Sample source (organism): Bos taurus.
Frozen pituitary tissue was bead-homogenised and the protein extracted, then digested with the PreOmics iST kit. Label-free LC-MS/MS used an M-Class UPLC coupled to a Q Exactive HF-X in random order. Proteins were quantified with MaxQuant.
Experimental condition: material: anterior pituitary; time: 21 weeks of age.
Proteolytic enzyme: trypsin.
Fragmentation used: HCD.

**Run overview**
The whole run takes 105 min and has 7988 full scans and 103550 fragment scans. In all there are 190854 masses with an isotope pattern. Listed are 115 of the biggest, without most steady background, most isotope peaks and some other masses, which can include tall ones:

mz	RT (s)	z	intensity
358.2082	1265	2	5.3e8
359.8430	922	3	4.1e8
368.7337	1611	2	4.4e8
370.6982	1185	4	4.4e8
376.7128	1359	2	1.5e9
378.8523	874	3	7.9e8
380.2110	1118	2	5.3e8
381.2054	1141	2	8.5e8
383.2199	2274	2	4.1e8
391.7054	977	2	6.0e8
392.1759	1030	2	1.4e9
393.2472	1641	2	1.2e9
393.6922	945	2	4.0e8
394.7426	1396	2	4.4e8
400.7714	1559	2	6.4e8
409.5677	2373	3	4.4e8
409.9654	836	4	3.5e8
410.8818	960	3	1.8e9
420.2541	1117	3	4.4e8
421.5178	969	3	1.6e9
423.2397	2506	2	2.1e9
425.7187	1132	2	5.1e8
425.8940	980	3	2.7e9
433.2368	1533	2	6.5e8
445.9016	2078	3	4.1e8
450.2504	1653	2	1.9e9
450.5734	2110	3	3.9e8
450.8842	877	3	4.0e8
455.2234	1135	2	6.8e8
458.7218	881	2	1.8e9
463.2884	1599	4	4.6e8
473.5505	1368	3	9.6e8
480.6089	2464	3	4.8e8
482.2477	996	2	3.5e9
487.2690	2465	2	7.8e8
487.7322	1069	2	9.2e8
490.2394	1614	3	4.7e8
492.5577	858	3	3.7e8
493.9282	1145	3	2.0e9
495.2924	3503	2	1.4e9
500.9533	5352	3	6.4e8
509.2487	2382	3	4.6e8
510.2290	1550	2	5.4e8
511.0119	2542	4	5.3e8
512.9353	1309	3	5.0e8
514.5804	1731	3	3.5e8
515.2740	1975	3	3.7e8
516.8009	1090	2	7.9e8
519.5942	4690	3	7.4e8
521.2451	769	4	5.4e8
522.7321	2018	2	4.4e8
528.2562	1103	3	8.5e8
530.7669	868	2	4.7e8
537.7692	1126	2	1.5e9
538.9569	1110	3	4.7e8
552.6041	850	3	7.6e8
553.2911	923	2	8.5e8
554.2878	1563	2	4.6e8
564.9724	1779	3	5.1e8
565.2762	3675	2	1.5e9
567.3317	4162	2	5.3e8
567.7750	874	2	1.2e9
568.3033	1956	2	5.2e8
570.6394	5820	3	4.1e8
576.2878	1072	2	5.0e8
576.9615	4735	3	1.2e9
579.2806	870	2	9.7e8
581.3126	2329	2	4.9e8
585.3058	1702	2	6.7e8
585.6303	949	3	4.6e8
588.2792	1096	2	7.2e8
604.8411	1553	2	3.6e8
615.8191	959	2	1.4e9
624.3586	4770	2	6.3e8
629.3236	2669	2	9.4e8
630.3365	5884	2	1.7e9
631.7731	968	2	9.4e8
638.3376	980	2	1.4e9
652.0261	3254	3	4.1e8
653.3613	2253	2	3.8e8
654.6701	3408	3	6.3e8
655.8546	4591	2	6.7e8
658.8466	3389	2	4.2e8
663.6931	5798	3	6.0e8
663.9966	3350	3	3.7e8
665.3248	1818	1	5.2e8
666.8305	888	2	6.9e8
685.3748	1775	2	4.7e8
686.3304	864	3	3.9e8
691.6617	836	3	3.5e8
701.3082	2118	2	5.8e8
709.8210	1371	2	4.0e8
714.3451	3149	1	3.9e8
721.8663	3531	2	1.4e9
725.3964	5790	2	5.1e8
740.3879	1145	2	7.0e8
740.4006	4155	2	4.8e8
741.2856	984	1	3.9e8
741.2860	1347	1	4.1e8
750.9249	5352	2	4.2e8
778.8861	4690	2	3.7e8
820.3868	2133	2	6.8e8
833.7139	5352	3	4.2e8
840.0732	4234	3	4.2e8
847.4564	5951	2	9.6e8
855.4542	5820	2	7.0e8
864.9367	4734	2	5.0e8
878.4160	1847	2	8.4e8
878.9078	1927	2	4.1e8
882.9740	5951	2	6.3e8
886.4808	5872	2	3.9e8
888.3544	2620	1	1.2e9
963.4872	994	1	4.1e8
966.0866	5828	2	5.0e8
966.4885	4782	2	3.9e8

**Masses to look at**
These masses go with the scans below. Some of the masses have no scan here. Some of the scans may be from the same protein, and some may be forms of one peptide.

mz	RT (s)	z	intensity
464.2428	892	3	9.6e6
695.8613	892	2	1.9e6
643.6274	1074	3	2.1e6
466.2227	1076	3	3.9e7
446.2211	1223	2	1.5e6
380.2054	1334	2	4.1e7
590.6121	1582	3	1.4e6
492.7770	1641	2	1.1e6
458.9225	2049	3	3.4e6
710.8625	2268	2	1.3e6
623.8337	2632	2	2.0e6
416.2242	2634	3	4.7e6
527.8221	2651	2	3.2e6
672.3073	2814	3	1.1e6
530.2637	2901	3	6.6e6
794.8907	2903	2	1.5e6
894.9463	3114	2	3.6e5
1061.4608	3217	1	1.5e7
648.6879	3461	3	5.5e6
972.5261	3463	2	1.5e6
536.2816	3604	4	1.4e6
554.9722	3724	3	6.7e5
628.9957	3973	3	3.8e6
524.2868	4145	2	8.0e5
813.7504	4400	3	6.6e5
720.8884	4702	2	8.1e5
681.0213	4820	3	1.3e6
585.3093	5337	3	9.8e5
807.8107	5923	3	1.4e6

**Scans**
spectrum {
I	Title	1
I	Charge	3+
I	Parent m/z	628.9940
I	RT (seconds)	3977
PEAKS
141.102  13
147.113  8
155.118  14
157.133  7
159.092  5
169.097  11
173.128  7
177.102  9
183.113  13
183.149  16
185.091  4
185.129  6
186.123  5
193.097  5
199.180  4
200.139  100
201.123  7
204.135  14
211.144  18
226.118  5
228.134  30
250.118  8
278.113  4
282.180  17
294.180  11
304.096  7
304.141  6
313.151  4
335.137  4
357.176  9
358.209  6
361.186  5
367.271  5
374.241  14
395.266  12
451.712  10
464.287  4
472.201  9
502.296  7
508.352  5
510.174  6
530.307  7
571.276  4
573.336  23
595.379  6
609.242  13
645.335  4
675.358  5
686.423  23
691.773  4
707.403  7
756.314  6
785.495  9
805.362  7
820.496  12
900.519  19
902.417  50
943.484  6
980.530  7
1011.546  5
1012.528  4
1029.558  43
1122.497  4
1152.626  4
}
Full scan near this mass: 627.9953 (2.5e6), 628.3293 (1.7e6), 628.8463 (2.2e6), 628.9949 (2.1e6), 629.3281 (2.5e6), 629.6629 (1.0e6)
What each peak is: y1 +K 147.11; y2 +F 294.18; y4 +HV 530.31; y5 +D 645.34; y6 +C(cam) 805.36; y7 +P 902.42; y7++ 451.71; y9 +GY 1122.50; b2 +LP 211.14; b4 +LA 395.27; b5 +I 508.35; b6 +S 595.38; b9 +PAG 820.50; a2 183.15; a4 367.27; internal PAG 226.12; internal PLA 282.18; internal SPAG 313.15; internal PC(cam)DH 510.17; internal PC(cam)DHV 609.24; internal PC(cam)DHVF 756.31
Peptide: LPLAISPAGYPC(cam)DHVFK (confident, 99%)
Looks chimeric with: NIEDVIAQGIGK [z=2] - y2 204.14; b2 228.13; b3 357.18; y4 374.24; b4 472.20; y5 502.30; y6 573.34; y7 686.42; y9 900.52; y10 1029.56

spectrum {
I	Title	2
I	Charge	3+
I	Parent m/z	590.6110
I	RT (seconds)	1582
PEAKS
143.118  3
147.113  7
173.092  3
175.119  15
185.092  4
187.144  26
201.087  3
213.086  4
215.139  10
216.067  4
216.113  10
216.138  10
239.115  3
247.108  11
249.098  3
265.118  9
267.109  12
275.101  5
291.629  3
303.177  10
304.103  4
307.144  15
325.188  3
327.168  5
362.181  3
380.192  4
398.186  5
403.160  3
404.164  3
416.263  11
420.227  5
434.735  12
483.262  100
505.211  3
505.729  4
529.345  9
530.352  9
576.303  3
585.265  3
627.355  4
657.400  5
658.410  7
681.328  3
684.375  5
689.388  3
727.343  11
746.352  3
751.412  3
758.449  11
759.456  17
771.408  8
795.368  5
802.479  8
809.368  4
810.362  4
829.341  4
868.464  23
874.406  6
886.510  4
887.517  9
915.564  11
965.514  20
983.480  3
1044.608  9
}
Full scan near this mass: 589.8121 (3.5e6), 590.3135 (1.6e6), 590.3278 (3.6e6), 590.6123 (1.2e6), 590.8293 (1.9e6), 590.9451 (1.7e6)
What each peak is: y1 +K 147.11; y2 +C(cam) 307.14; y3 +I 420.23; y6 +GSY 727.34; y7 +F 874.41; b4++ 291.63; b5 +V 681.33; b6 +N 795.37; b6++ 398.19; b10-H2O++ 585.27
Peptide: HRQC(cam)VNTFGSYIC(cam)K (probable, 90%)
Looks chimeric with: EYQTQLIQR [z=2] - y1 175.12; y2 303.18; y3 416.26; y4 529.35; y5 657.40; y6 758.45; y7 886.51

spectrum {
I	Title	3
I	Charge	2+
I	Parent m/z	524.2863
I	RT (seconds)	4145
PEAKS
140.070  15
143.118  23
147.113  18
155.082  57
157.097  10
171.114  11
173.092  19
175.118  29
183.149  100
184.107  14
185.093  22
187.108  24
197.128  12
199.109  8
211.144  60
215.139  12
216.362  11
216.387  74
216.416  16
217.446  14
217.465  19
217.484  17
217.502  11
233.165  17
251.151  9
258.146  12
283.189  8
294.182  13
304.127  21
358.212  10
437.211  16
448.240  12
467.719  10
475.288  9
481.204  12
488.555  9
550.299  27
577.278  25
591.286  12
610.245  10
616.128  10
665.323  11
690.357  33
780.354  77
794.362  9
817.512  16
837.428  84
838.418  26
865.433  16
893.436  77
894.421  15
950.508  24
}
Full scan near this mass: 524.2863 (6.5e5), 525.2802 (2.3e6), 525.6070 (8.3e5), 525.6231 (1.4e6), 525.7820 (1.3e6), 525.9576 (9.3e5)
What each peak is: y1 +R 175.12; y3 +LC(cam) 448.24; y4 +E 577.28; y5 +L 690.36; y6 +F 837.43; y7 +L 950.51; b2 +PL 211.14; b3 +F 358.21; a2 183.15
Peptide: PLFLELC(cam)R (likely, 80%); PLFMGVVER (unlikely, 20%)
More than one sequence is compatible with the scan.

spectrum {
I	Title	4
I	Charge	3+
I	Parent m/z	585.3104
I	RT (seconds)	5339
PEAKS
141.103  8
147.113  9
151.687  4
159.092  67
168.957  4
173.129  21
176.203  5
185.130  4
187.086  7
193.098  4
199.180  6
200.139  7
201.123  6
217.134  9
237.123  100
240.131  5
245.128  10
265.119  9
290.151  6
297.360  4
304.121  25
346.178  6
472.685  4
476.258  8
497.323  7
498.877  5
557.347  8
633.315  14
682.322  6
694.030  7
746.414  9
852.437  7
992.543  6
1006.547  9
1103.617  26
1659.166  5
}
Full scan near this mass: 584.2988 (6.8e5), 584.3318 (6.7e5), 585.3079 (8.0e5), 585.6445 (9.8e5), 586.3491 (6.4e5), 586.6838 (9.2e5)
What each peak is: y1 +K 147.11; y5 633.32; y6 +L 746.41; y8 +FL 1006.55; y9 +P 1103.62; b2 +TY 265.12; a2 237.12; internal SL-CO 173.13; internal SL 201.12; internal PF-CO 217.13; internal PF 245.13; imm(W) 159.09
Peptide: TYSLWPFLLDDQKK (probable, 90%)

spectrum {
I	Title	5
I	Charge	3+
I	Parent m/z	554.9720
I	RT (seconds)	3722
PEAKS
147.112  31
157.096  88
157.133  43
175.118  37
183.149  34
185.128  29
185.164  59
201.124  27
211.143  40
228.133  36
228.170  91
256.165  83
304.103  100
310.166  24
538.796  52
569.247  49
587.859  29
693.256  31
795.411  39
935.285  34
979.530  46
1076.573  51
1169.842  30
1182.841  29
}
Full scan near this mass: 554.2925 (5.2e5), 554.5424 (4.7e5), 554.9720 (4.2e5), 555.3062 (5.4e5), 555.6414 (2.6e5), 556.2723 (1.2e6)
What each peak is: y1 +K 147.11; y9 979.53; y10 +P 1076.57; y10++ 538.80; b2 +GV 157.10; b3 +V 256.17; a3 228.17
Peptide: GVVLSMPPIINGNHSK (probable, 90%)

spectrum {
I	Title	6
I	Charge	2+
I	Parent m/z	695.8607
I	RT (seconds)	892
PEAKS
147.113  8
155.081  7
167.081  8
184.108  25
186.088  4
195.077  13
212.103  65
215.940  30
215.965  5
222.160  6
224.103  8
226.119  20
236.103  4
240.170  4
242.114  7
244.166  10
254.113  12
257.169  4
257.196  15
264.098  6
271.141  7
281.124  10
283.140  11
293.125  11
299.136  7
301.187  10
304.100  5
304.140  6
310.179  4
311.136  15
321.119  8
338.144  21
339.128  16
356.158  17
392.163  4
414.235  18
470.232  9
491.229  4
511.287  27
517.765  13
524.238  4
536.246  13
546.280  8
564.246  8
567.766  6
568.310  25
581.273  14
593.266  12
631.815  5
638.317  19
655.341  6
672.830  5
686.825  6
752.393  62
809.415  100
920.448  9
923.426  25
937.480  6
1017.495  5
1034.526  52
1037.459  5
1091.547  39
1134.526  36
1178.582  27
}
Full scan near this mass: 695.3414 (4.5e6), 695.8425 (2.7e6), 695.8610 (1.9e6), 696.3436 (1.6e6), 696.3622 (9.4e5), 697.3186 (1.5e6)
What each peak is: y1 +K 147.11; y2 +Y 310.18; y8 923.43; y9 +N 1037.46; y10 +P 1134.53; y10++ 567.77; y11++ +K 631.82; b2 +KK 257.20; b2-NH3 240.17
Peptide: KKPNPGGELC(cam)YK (probable, 90%)

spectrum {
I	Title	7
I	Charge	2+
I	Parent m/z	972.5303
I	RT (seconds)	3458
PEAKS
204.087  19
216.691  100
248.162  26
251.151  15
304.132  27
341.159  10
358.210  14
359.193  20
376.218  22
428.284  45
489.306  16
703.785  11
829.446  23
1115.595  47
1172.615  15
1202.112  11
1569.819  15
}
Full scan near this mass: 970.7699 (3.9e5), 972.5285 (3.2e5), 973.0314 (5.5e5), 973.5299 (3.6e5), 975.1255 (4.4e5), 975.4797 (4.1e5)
What each peak is: y2 +TK 248.16; y3 +Q 376.22; y4 +I 489.31; y7 +GPW 829.45; b10 1115.60; b11 +G 1172.62; y3-H2O 358.21; y3-NH3 359.19; internal GPW 341.16
Peptide: RQFASQANIVGPWIQTK (probable, 90%)

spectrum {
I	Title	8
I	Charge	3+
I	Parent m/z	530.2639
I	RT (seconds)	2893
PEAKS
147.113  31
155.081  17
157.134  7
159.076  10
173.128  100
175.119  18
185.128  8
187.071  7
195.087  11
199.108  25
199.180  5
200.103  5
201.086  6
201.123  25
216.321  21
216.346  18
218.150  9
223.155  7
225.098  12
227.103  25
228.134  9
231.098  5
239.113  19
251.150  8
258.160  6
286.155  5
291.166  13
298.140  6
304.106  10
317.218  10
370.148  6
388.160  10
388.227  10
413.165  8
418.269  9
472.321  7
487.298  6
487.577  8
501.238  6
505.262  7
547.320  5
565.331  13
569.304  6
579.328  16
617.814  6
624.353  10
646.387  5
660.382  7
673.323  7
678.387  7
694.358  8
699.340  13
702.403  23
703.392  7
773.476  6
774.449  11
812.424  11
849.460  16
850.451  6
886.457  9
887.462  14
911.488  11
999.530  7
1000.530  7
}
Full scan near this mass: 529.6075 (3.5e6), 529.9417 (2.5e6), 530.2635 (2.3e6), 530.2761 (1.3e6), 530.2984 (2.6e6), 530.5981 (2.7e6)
What each peak is: y1 +K 147.11; y3 +GI 317.22; y4 +T 418.27; y5 +F 565.33; y6 +H 702.40; y7 +F 849.46; y11++ 617.81; y13+++ +PE 487.58; y4-NH3++ 201.12; y5-H2O 547.32; y12-H2O++ 673.32
Peptide: AGPEADAQFHFTGIK (confident, 99%)

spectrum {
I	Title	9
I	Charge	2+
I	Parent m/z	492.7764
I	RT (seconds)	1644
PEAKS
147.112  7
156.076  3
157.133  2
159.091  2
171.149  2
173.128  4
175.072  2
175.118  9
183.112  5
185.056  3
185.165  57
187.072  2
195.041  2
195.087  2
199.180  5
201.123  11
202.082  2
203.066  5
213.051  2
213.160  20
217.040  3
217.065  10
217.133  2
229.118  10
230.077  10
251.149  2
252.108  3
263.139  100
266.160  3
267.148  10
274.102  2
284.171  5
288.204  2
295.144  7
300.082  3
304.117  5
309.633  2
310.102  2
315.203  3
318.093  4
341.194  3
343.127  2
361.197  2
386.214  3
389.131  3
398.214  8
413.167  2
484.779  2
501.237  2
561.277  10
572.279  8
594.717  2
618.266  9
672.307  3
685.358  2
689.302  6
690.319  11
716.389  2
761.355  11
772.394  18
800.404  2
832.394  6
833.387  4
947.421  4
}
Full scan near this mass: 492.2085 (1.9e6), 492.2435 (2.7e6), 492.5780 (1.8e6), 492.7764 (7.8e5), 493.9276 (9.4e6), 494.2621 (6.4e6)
What each peak is: y1 +R 175.12; y3 +NP 386.21; y4 +D 501.24; y5 +A 572.28; y6 +L 685.36; y7 +S 772.39; b2 +VL 213.16; a2 185.17
Peptide: VLSLADNPR (confident, 99%)
Looks chimeric with: IVLDSDAAEYGGHK [z=3] - y1 147.11; y2 284.17; y3 341.19; y4 398.21; y5 561.28; y6 690.32; y7 761.36; y8 832.39; y9 947.42

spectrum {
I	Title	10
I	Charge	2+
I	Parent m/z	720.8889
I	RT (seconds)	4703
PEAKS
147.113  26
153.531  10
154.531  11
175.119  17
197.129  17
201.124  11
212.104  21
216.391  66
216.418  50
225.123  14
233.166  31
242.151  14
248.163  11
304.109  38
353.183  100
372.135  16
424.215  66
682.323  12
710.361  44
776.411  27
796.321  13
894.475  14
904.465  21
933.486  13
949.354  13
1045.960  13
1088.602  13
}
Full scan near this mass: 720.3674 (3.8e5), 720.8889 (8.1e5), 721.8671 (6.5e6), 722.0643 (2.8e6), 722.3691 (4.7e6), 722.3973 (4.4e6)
What each peak is: y1 +K 147.11; y2 +T 248.16; y7 776.41; y8 +Q 904.47; y10 +AL 1088.60; b2 +(pyro)-QL 225.12; b3 +Q 353.18; b4 +A 424.22; a2 197.13; internal LQ 242.15
Peptide: (pyro)-QLQALQAQLTDTK (confident, 99%)

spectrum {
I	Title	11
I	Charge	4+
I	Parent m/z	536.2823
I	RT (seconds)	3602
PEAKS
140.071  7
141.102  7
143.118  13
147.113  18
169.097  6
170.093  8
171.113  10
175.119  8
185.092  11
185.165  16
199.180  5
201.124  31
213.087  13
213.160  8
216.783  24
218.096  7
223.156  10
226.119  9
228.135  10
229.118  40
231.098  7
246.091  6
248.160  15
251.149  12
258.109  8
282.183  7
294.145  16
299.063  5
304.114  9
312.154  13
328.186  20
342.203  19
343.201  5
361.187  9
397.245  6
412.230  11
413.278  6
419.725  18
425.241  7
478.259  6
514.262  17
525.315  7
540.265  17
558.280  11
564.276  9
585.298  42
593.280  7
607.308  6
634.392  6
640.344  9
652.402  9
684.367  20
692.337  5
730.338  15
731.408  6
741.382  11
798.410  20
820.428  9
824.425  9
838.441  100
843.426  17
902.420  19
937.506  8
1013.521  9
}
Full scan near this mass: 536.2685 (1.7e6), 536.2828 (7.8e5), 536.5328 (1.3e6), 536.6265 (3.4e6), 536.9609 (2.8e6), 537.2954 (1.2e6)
Compared with scan 1, this peptide measures about 257.14 Da heavier. Shared peaks include scan 1's y1 and y7. Moved by the same mass: that scan's b4 to 652.40 (b6 here).
What each peak is: y1 +K 147.11; y7 902.42; b6 652.40; b5-H2O++ 282.18; b6-H2O 634.39
Peptide: EKLPLAISPAGYPC(cam)DHVFK (possible, 60%)

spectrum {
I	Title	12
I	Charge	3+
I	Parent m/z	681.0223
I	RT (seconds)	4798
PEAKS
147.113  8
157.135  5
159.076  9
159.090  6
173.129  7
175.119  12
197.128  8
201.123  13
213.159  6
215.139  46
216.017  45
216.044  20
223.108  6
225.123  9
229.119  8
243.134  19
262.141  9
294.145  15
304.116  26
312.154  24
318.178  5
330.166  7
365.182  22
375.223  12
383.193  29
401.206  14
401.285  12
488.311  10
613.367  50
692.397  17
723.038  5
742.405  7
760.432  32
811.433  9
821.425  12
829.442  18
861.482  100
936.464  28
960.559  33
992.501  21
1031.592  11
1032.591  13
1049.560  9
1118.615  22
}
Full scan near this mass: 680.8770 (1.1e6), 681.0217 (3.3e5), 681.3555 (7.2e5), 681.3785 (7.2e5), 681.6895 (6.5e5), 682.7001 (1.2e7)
What each peak is: y1 +K 147.11; y2 +D 262.14; y3 +L 375.22; y4 +L 488.31; y6 +GF 692.40; y7 +E 821.43; y8 +D 936.46; y9 +L 1049.56; b8 742.41; b9 +S 829.44; b10 +Y 992.50; b9-H2O 811.43
Peptide: KLGGSLADSYLDEGFLLDK (confident, 99%)
Looks chimeric with: ELSAVTFPDIIR [z=2] - y1 175.12; b2 243.13; b3 330.17; y3 401.29; y5 613.37; y6 760.43; y7 861.48; y9 1031.59; y10 1118.62

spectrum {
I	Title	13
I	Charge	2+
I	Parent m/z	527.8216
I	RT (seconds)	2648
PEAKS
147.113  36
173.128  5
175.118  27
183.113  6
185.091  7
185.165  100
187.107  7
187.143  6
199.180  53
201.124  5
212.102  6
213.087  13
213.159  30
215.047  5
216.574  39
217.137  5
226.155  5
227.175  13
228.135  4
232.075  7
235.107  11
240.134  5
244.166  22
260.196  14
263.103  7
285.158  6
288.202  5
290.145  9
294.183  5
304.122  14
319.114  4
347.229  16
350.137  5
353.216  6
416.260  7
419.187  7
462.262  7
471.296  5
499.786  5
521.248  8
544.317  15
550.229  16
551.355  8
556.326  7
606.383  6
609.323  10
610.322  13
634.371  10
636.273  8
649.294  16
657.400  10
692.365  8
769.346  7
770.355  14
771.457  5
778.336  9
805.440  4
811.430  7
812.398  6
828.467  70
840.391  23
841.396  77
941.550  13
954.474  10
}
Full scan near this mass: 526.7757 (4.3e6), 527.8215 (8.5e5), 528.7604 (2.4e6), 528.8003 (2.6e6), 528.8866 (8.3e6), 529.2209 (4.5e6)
What each peak is: y1 +R 175.12; y2 +L 288.20; y3 +Q 416.26; y4 +Q 544.32; y5 +L 657.40; y7 +GN 828.47; y8 +L 941.55; b2 +IL 227.18; a2 199.18
Peptide: ILGNLQQLR (confident, 99%)

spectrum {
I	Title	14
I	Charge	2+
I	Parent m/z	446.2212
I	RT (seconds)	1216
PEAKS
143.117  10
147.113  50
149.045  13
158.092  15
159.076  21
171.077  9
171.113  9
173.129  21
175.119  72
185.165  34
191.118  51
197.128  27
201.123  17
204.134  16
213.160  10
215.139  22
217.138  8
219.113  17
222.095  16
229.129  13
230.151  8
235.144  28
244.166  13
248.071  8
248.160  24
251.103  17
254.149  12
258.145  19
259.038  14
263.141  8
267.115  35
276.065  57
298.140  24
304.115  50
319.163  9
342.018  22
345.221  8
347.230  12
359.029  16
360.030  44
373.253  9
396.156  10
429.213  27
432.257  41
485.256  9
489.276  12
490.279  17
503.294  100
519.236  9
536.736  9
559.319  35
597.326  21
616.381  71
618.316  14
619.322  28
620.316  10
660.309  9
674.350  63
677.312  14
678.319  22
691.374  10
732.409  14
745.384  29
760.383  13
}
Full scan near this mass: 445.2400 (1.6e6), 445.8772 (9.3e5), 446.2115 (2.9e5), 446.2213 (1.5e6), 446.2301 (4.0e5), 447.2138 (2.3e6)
What each peak is: y1 +R 175.12; y3 +VA 345.22; y4 +S 432.26; y5 +A 503.29; y6 +L 616.38; b2 +DC(cam) 276.07; y1-NH3 158.09; y2-NH3 229.13; a2 248.07; internal ASV 258.15
Peptide: DC(cam)LASVAR (confident, 99%)

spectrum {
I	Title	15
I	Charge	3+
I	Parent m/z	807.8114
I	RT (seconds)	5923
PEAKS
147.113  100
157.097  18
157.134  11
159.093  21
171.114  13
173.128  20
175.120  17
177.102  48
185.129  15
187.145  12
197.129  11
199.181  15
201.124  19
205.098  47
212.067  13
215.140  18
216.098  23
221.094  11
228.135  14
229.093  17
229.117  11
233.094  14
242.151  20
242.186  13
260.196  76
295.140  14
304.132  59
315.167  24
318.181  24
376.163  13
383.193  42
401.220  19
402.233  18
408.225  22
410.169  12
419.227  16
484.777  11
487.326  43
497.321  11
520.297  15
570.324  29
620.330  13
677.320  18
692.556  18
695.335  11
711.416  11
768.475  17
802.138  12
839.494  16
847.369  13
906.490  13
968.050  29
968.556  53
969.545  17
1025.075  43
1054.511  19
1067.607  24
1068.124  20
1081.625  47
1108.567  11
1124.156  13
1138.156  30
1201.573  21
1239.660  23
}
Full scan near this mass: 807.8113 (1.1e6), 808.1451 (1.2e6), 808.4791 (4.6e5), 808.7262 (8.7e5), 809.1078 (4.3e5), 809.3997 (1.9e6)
What each peak is: y1 +K 147.11; y2 +I 260.20; y3++ +I 187.15; y4 +N 487.33; b4 497.32; b7 +LSA 768.48; b8 +A 839.49; b9 +E 968.56; b9++ 484.78; b10++ +A 520.30; b12 +AE 1239.66; b12++ 620.33; b18++ 968.05; b19++ +N 1025.08; b20++ +I 1081.63; b21++ +I 1138.16; y2-H2O 242.19; y21-H2O++ 1124.16; prec-NH3+++ 802.14
Peptide: RQVLLSAAEAAEVILRVDNIIK (probable, 90%)

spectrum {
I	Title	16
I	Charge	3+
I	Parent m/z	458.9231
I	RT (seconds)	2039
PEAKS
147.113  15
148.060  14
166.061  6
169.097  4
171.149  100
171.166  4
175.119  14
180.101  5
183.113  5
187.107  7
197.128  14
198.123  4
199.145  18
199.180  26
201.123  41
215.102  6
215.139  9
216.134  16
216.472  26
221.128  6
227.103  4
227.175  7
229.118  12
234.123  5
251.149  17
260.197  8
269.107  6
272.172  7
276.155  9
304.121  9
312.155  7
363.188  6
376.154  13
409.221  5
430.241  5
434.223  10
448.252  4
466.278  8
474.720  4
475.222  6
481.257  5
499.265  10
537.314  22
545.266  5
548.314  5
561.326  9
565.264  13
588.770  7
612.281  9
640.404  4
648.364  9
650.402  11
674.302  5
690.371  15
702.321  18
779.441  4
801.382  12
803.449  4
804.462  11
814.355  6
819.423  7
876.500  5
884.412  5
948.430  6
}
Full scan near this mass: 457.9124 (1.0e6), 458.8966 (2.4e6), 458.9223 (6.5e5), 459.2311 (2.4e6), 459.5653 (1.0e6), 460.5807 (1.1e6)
What each peak is: y1 +K 147.11; y3 +YR 466.28; y4 +A 537.31; y5 +L 650.40; y6 +E 779.44; y7 +P 876.50; b2 +LH 251.15; b4 +TF 499.27; b6++ +PE 363.19; y7-NH3++ 430.24; b4-H2O 481.26
Peptide: LHTFPELAYRK (confident, 99%)
Looks chimeric with: VVDLM(ox)VHMASKE [z=3] - y1 148.06; b2 199.15; y2 276.16; y4 434.22; y5 565.26; y6 702.32; y8 948.43

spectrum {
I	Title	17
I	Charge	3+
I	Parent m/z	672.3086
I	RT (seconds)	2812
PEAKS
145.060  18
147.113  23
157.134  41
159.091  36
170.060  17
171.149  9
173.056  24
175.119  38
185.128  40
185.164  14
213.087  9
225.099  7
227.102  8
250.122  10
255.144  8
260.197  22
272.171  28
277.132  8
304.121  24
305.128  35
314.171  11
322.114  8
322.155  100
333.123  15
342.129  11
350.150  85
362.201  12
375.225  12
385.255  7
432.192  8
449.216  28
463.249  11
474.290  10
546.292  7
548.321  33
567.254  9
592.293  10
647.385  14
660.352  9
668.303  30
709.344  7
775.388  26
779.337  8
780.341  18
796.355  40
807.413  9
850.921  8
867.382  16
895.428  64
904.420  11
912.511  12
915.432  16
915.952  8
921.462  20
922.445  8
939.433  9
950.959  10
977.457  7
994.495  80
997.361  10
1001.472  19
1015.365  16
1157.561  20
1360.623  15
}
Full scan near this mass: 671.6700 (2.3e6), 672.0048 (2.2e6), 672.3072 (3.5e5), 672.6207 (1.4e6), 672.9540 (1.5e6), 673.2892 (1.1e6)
What each peak is: y1 +R 175.12; y2 +P 272.17; y3 +I 385.26; y4 +Y 548.32; y5 +V 647.39; y6 +C(cam) 807.41; y7 +N 921.46; y9++ +GL 546.29; y2-NH3 255.14; y7-NH3 904.42
Peptide: C(cam)KDGYQGDGLNC(cam)VYIPR (probable, 90%)

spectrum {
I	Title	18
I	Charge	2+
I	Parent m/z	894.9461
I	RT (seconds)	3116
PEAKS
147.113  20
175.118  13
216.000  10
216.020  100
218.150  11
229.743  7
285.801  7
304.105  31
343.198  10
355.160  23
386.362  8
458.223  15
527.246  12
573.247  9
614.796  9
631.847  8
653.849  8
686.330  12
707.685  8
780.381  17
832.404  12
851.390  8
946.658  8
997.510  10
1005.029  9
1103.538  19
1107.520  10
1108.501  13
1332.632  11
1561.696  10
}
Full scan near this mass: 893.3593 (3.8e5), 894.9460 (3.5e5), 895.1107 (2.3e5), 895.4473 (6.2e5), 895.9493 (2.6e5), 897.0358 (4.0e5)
What each peak is: y1 +K 147.11; y2 +A 218.15; y7 832.40; y10 +GTI 1103.54; y14 1561.70; b3 +KVD 343.20; b4 +D 458.22; b5 +D 573.25; b6 +L 686.33
Peptide: KVDDDLGTIENLEEAK (confident, 99%)

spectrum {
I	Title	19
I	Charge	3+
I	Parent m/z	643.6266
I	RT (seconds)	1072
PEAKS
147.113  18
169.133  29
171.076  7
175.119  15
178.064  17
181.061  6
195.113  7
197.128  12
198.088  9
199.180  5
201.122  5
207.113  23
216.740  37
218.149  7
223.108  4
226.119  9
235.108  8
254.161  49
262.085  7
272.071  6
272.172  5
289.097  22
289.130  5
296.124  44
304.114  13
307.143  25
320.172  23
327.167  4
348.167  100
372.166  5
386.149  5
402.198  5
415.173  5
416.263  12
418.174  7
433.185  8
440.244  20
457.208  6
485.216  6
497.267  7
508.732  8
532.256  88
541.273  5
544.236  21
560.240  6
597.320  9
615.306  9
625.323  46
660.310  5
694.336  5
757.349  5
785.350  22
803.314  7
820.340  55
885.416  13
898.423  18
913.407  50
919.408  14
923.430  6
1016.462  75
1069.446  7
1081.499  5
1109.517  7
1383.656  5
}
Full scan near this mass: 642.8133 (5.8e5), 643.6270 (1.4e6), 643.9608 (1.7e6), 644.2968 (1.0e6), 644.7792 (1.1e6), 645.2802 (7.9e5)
What each peak is: y1 +K 147.11; y2 +C(cam) 307.14; y4 +PQ 532.26; y5 +Q 660.31; y6 +C(cam) 820.34; y7 +V 919.41; y8 +P 1016.46; y8++ 508.73; b2 +RP 254.16; b3 +W 440.24; b4 +G 497.27; b5 +Q 625.32; b6 +C(cam) 785.35; b7 +Q 913.41; b7++ 457.21; b9 +PV 1109.52; y2-H2O 289.13; y3-NH3 418.17; y6-NH3 803.31; a7 885.42; internal PV-CO 169.13; internal PV 197.13; internal QP 226.12; internal QC(cam) 289.10; internal WGQ 372.17; internal C(cam)QP 386.15; internal C(cam)QPV 485.22
Peptide: RPWGQC(cam)QPVC(cam)QPQC(cam)K (confident, 99%)

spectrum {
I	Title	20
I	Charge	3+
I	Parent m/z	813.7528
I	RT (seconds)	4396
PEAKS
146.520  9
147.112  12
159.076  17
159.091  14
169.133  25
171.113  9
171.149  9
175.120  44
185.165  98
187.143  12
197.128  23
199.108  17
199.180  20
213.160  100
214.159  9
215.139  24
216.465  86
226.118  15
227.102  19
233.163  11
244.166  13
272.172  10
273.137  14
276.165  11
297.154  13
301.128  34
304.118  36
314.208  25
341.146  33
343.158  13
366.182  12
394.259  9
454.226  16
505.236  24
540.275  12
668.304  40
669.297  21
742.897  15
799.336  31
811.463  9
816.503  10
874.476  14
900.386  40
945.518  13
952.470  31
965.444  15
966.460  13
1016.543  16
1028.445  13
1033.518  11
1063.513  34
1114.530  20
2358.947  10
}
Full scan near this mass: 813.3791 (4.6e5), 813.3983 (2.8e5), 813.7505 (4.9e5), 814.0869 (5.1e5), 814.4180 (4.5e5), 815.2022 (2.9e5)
What each peak is: y1 +R 175.12; y4 +SQD 505.24; y5 +Y 668.30; y6 +M 799.34; y7 +T 900.39; y8 +Q 1028.45; y15++ 965.44; y17++ +PV 1063.51; b2 +VL 213.16; b3 +T 314.21; a2 185.17
Peptide: VLTPVIFREENLQTMYSQDR (probable, 90%)

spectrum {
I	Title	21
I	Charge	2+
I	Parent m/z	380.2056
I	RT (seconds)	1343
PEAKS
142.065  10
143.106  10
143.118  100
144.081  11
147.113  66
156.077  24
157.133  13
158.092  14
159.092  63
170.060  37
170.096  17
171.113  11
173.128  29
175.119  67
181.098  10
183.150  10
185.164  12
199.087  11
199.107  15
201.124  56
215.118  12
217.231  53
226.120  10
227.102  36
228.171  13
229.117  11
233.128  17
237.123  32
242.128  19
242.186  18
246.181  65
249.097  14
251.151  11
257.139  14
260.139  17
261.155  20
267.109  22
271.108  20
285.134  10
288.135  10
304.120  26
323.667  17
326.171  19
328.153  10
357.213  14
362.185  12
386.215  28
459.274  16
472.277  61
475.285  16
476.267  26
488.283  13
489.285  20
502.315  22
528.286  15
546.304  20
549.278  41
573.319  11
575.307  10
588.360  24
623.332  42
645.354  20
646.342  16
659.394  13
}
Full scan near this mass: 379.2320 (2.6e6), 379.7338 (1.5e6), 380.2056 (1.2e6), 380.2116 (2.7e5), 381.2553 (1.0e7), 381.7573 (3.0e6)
What each peak is: none
Peptide: no reliable match

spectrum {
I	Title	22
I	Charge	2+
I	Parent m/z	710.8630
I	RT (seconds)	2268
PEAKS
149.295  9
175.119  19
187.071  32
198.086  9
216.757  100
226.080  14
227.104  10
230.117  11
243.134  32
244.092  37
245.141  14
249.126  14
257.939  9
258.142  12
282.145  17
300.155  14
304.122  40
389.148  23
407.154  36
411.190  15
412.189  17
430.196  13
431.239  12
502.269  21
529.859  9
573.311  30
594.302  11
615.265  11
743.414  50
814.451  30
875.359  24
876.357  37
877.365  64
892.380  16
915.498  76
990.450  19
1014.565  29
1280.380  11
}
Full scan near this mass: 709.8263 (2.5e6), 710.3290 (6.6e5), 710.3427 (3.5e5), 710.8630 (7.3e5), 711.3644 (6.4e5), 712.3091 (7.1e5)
What each peak is: y1 +R 175.12; y4 +GQA 431.24; y5 +A 502.27; y6 +A 573.31; y8 +GL 743.41; y9 +A 814.45; y10 +T 915.50; y11 +V 1014.57; b2 +EN 244.09; b3 +Y 407.15; b2-H2O 226.08; b3-H2O 389.15
Peptide: ENYVTAGLAAGQAR (confident, 99%)

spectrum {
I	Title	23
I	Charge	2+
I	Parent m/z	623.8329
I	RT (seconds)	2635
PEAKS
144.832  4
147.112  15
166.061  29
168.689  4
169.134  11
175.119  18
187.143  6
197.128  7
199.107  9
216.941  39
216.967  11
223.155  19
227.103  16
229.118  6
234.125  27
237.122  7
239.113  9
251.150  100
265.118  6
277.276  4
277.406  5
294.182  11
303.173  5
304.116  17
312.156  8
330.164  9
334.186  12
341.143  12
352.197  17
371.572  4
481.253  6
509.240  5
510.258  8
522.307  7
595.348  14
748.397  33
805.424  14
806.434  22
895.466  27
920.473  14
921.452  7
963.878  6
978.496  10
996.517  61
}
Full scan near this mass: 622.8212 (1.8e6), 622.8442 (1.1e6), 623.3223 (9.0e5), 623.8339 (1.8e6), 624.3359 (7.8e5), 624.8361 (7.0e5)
Against scan 16, this peptide measures about 128.10 Da lighter. Shared peaks include scan 16's b2. Moved by the same mass: that scan's y5 to 522.31 (y4 here), y7 to 748.40 (y6 here).
What each peak is: y1 +R 175.12; y4 +LAY 522.31; y6 +PE 748.40; y7 +F 895.47; y8 +T 996.52; b2 +LH 251.15; b3 +T 352.20; y8-H2O 978.50; b3-H2O 334.19; b4-H2O 481.25; a2 223.16; internal PE-CO 199.11; internal PE 227.10; internal HT 239.11
Peptide: LHTFPELAYR (confident, 99%)

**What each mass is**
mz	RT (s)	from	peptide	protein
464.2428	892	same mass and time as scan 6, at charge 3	KKPNPGGELC(cam)YK	TTLL12
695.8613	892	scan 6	KKPNPGGELC(cam)YK	TTLL12
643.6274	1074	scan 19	RPWGQC(cam)QPVC(cam)QPQC(cam)K	NPNT
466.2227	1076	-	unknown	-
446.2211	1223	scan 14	DC(cam)LASVAR	TTLL12
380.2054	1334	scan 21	unknown	-
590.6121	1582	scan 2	HRQC(cam)VNTFGSYIC(cam)K	NPNT
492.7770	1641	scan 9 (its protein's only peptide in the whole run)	VLSLADNPR	MRPL37 (rests on one peptide)
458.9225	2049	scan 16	LHTFPELAYRK	FARSB
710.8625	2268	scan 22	ENYVTAGLAAGQAR	PKP2
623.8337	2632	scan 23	LHTFPELAYR	FARSB
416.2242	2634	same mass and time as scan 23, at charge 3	LHTFPELAYR	FARSB
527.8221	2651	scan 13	ILGNLQQLR	PNPLA6
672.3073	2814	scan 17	C(cam)KDGYQGDGLNC(cam)VYIPR	NPNT
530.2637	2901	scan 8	AGPEADAQFHFTGIK	ATP5MK
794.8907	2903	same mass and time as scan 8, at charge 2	AGPEADAQFHFTGIK	ATP5MK
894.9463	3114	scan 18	KVDDDLGTIENLEEAK	MYH10
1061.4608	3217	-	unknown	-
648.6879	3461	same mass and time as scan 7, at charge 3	RQFASQANIVGPWIQTK	ACTN4
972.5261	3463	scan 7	RQFASQANIVGPWIQTK	ACTN4
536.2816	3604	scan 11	EKLPLAISPAGYPC(cam)DHVFK (uncertain)	TTLL12, if the peptide is right
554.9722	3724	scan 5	GVVLSMPPIINGNHSK	FARSB
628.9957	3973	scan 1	LPLAISPAGYPC(cam)DHVFK	TTLL12
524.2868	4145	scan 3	PLFLELC(cam)R (uncertain)	PNPLA6, if the peptide is right
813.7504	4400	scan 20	VLTPVIFREENLQTMYSQDR	MRPS22
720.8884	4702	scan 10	(pyro)-QLQALQAQLTDTK	MYH10
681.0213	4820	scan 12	KLGGSLADSYLDEGFLLDK	CCT2
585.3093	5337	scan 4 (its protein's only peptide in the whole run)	TYSLWPFLLDDQKK	MTMR6 (rests on one peptide)
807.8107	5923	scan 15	RQVLLSAAEAAEVILRVDNIIK	CCT2

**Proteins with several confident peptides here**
- Scans 1, 6 and 14: 3 peptides of Tubulin tyrosine ligase like 12 (TTLL12, Q08E58). These scans cover residues 100-111, 301-317 and 380-387 of its 655 residues. Scan 11 may belong here too.
- Scans 2, 17 and 19: 3 peptides of Nephronectin (NPNT, A0AAA9TFM2). These scans cover residues 51-65, 183-196 and 242-258 of its 643 residues.
- Scans 5, 16 and 23: 3 peptides of Phenylalanine--tRNA ligase beta subunit (FARSB, A0AAF6DLW2). These scans cover residues 239-254 and 307-317 of its 600 residues.
- Scans 10 and 18: 2 peptides of Myosin-10 (MYH10, Q27991). These scans cover residues 1365-1377 and 1379-1394 of its 1976 residues.
- Scans 12 and 15: 2 peptides of T-complex protein 1 subunit beta (CCT2, Q3ZBH0). These scans cover residues 204-222 and 501-522 of its 535 residues.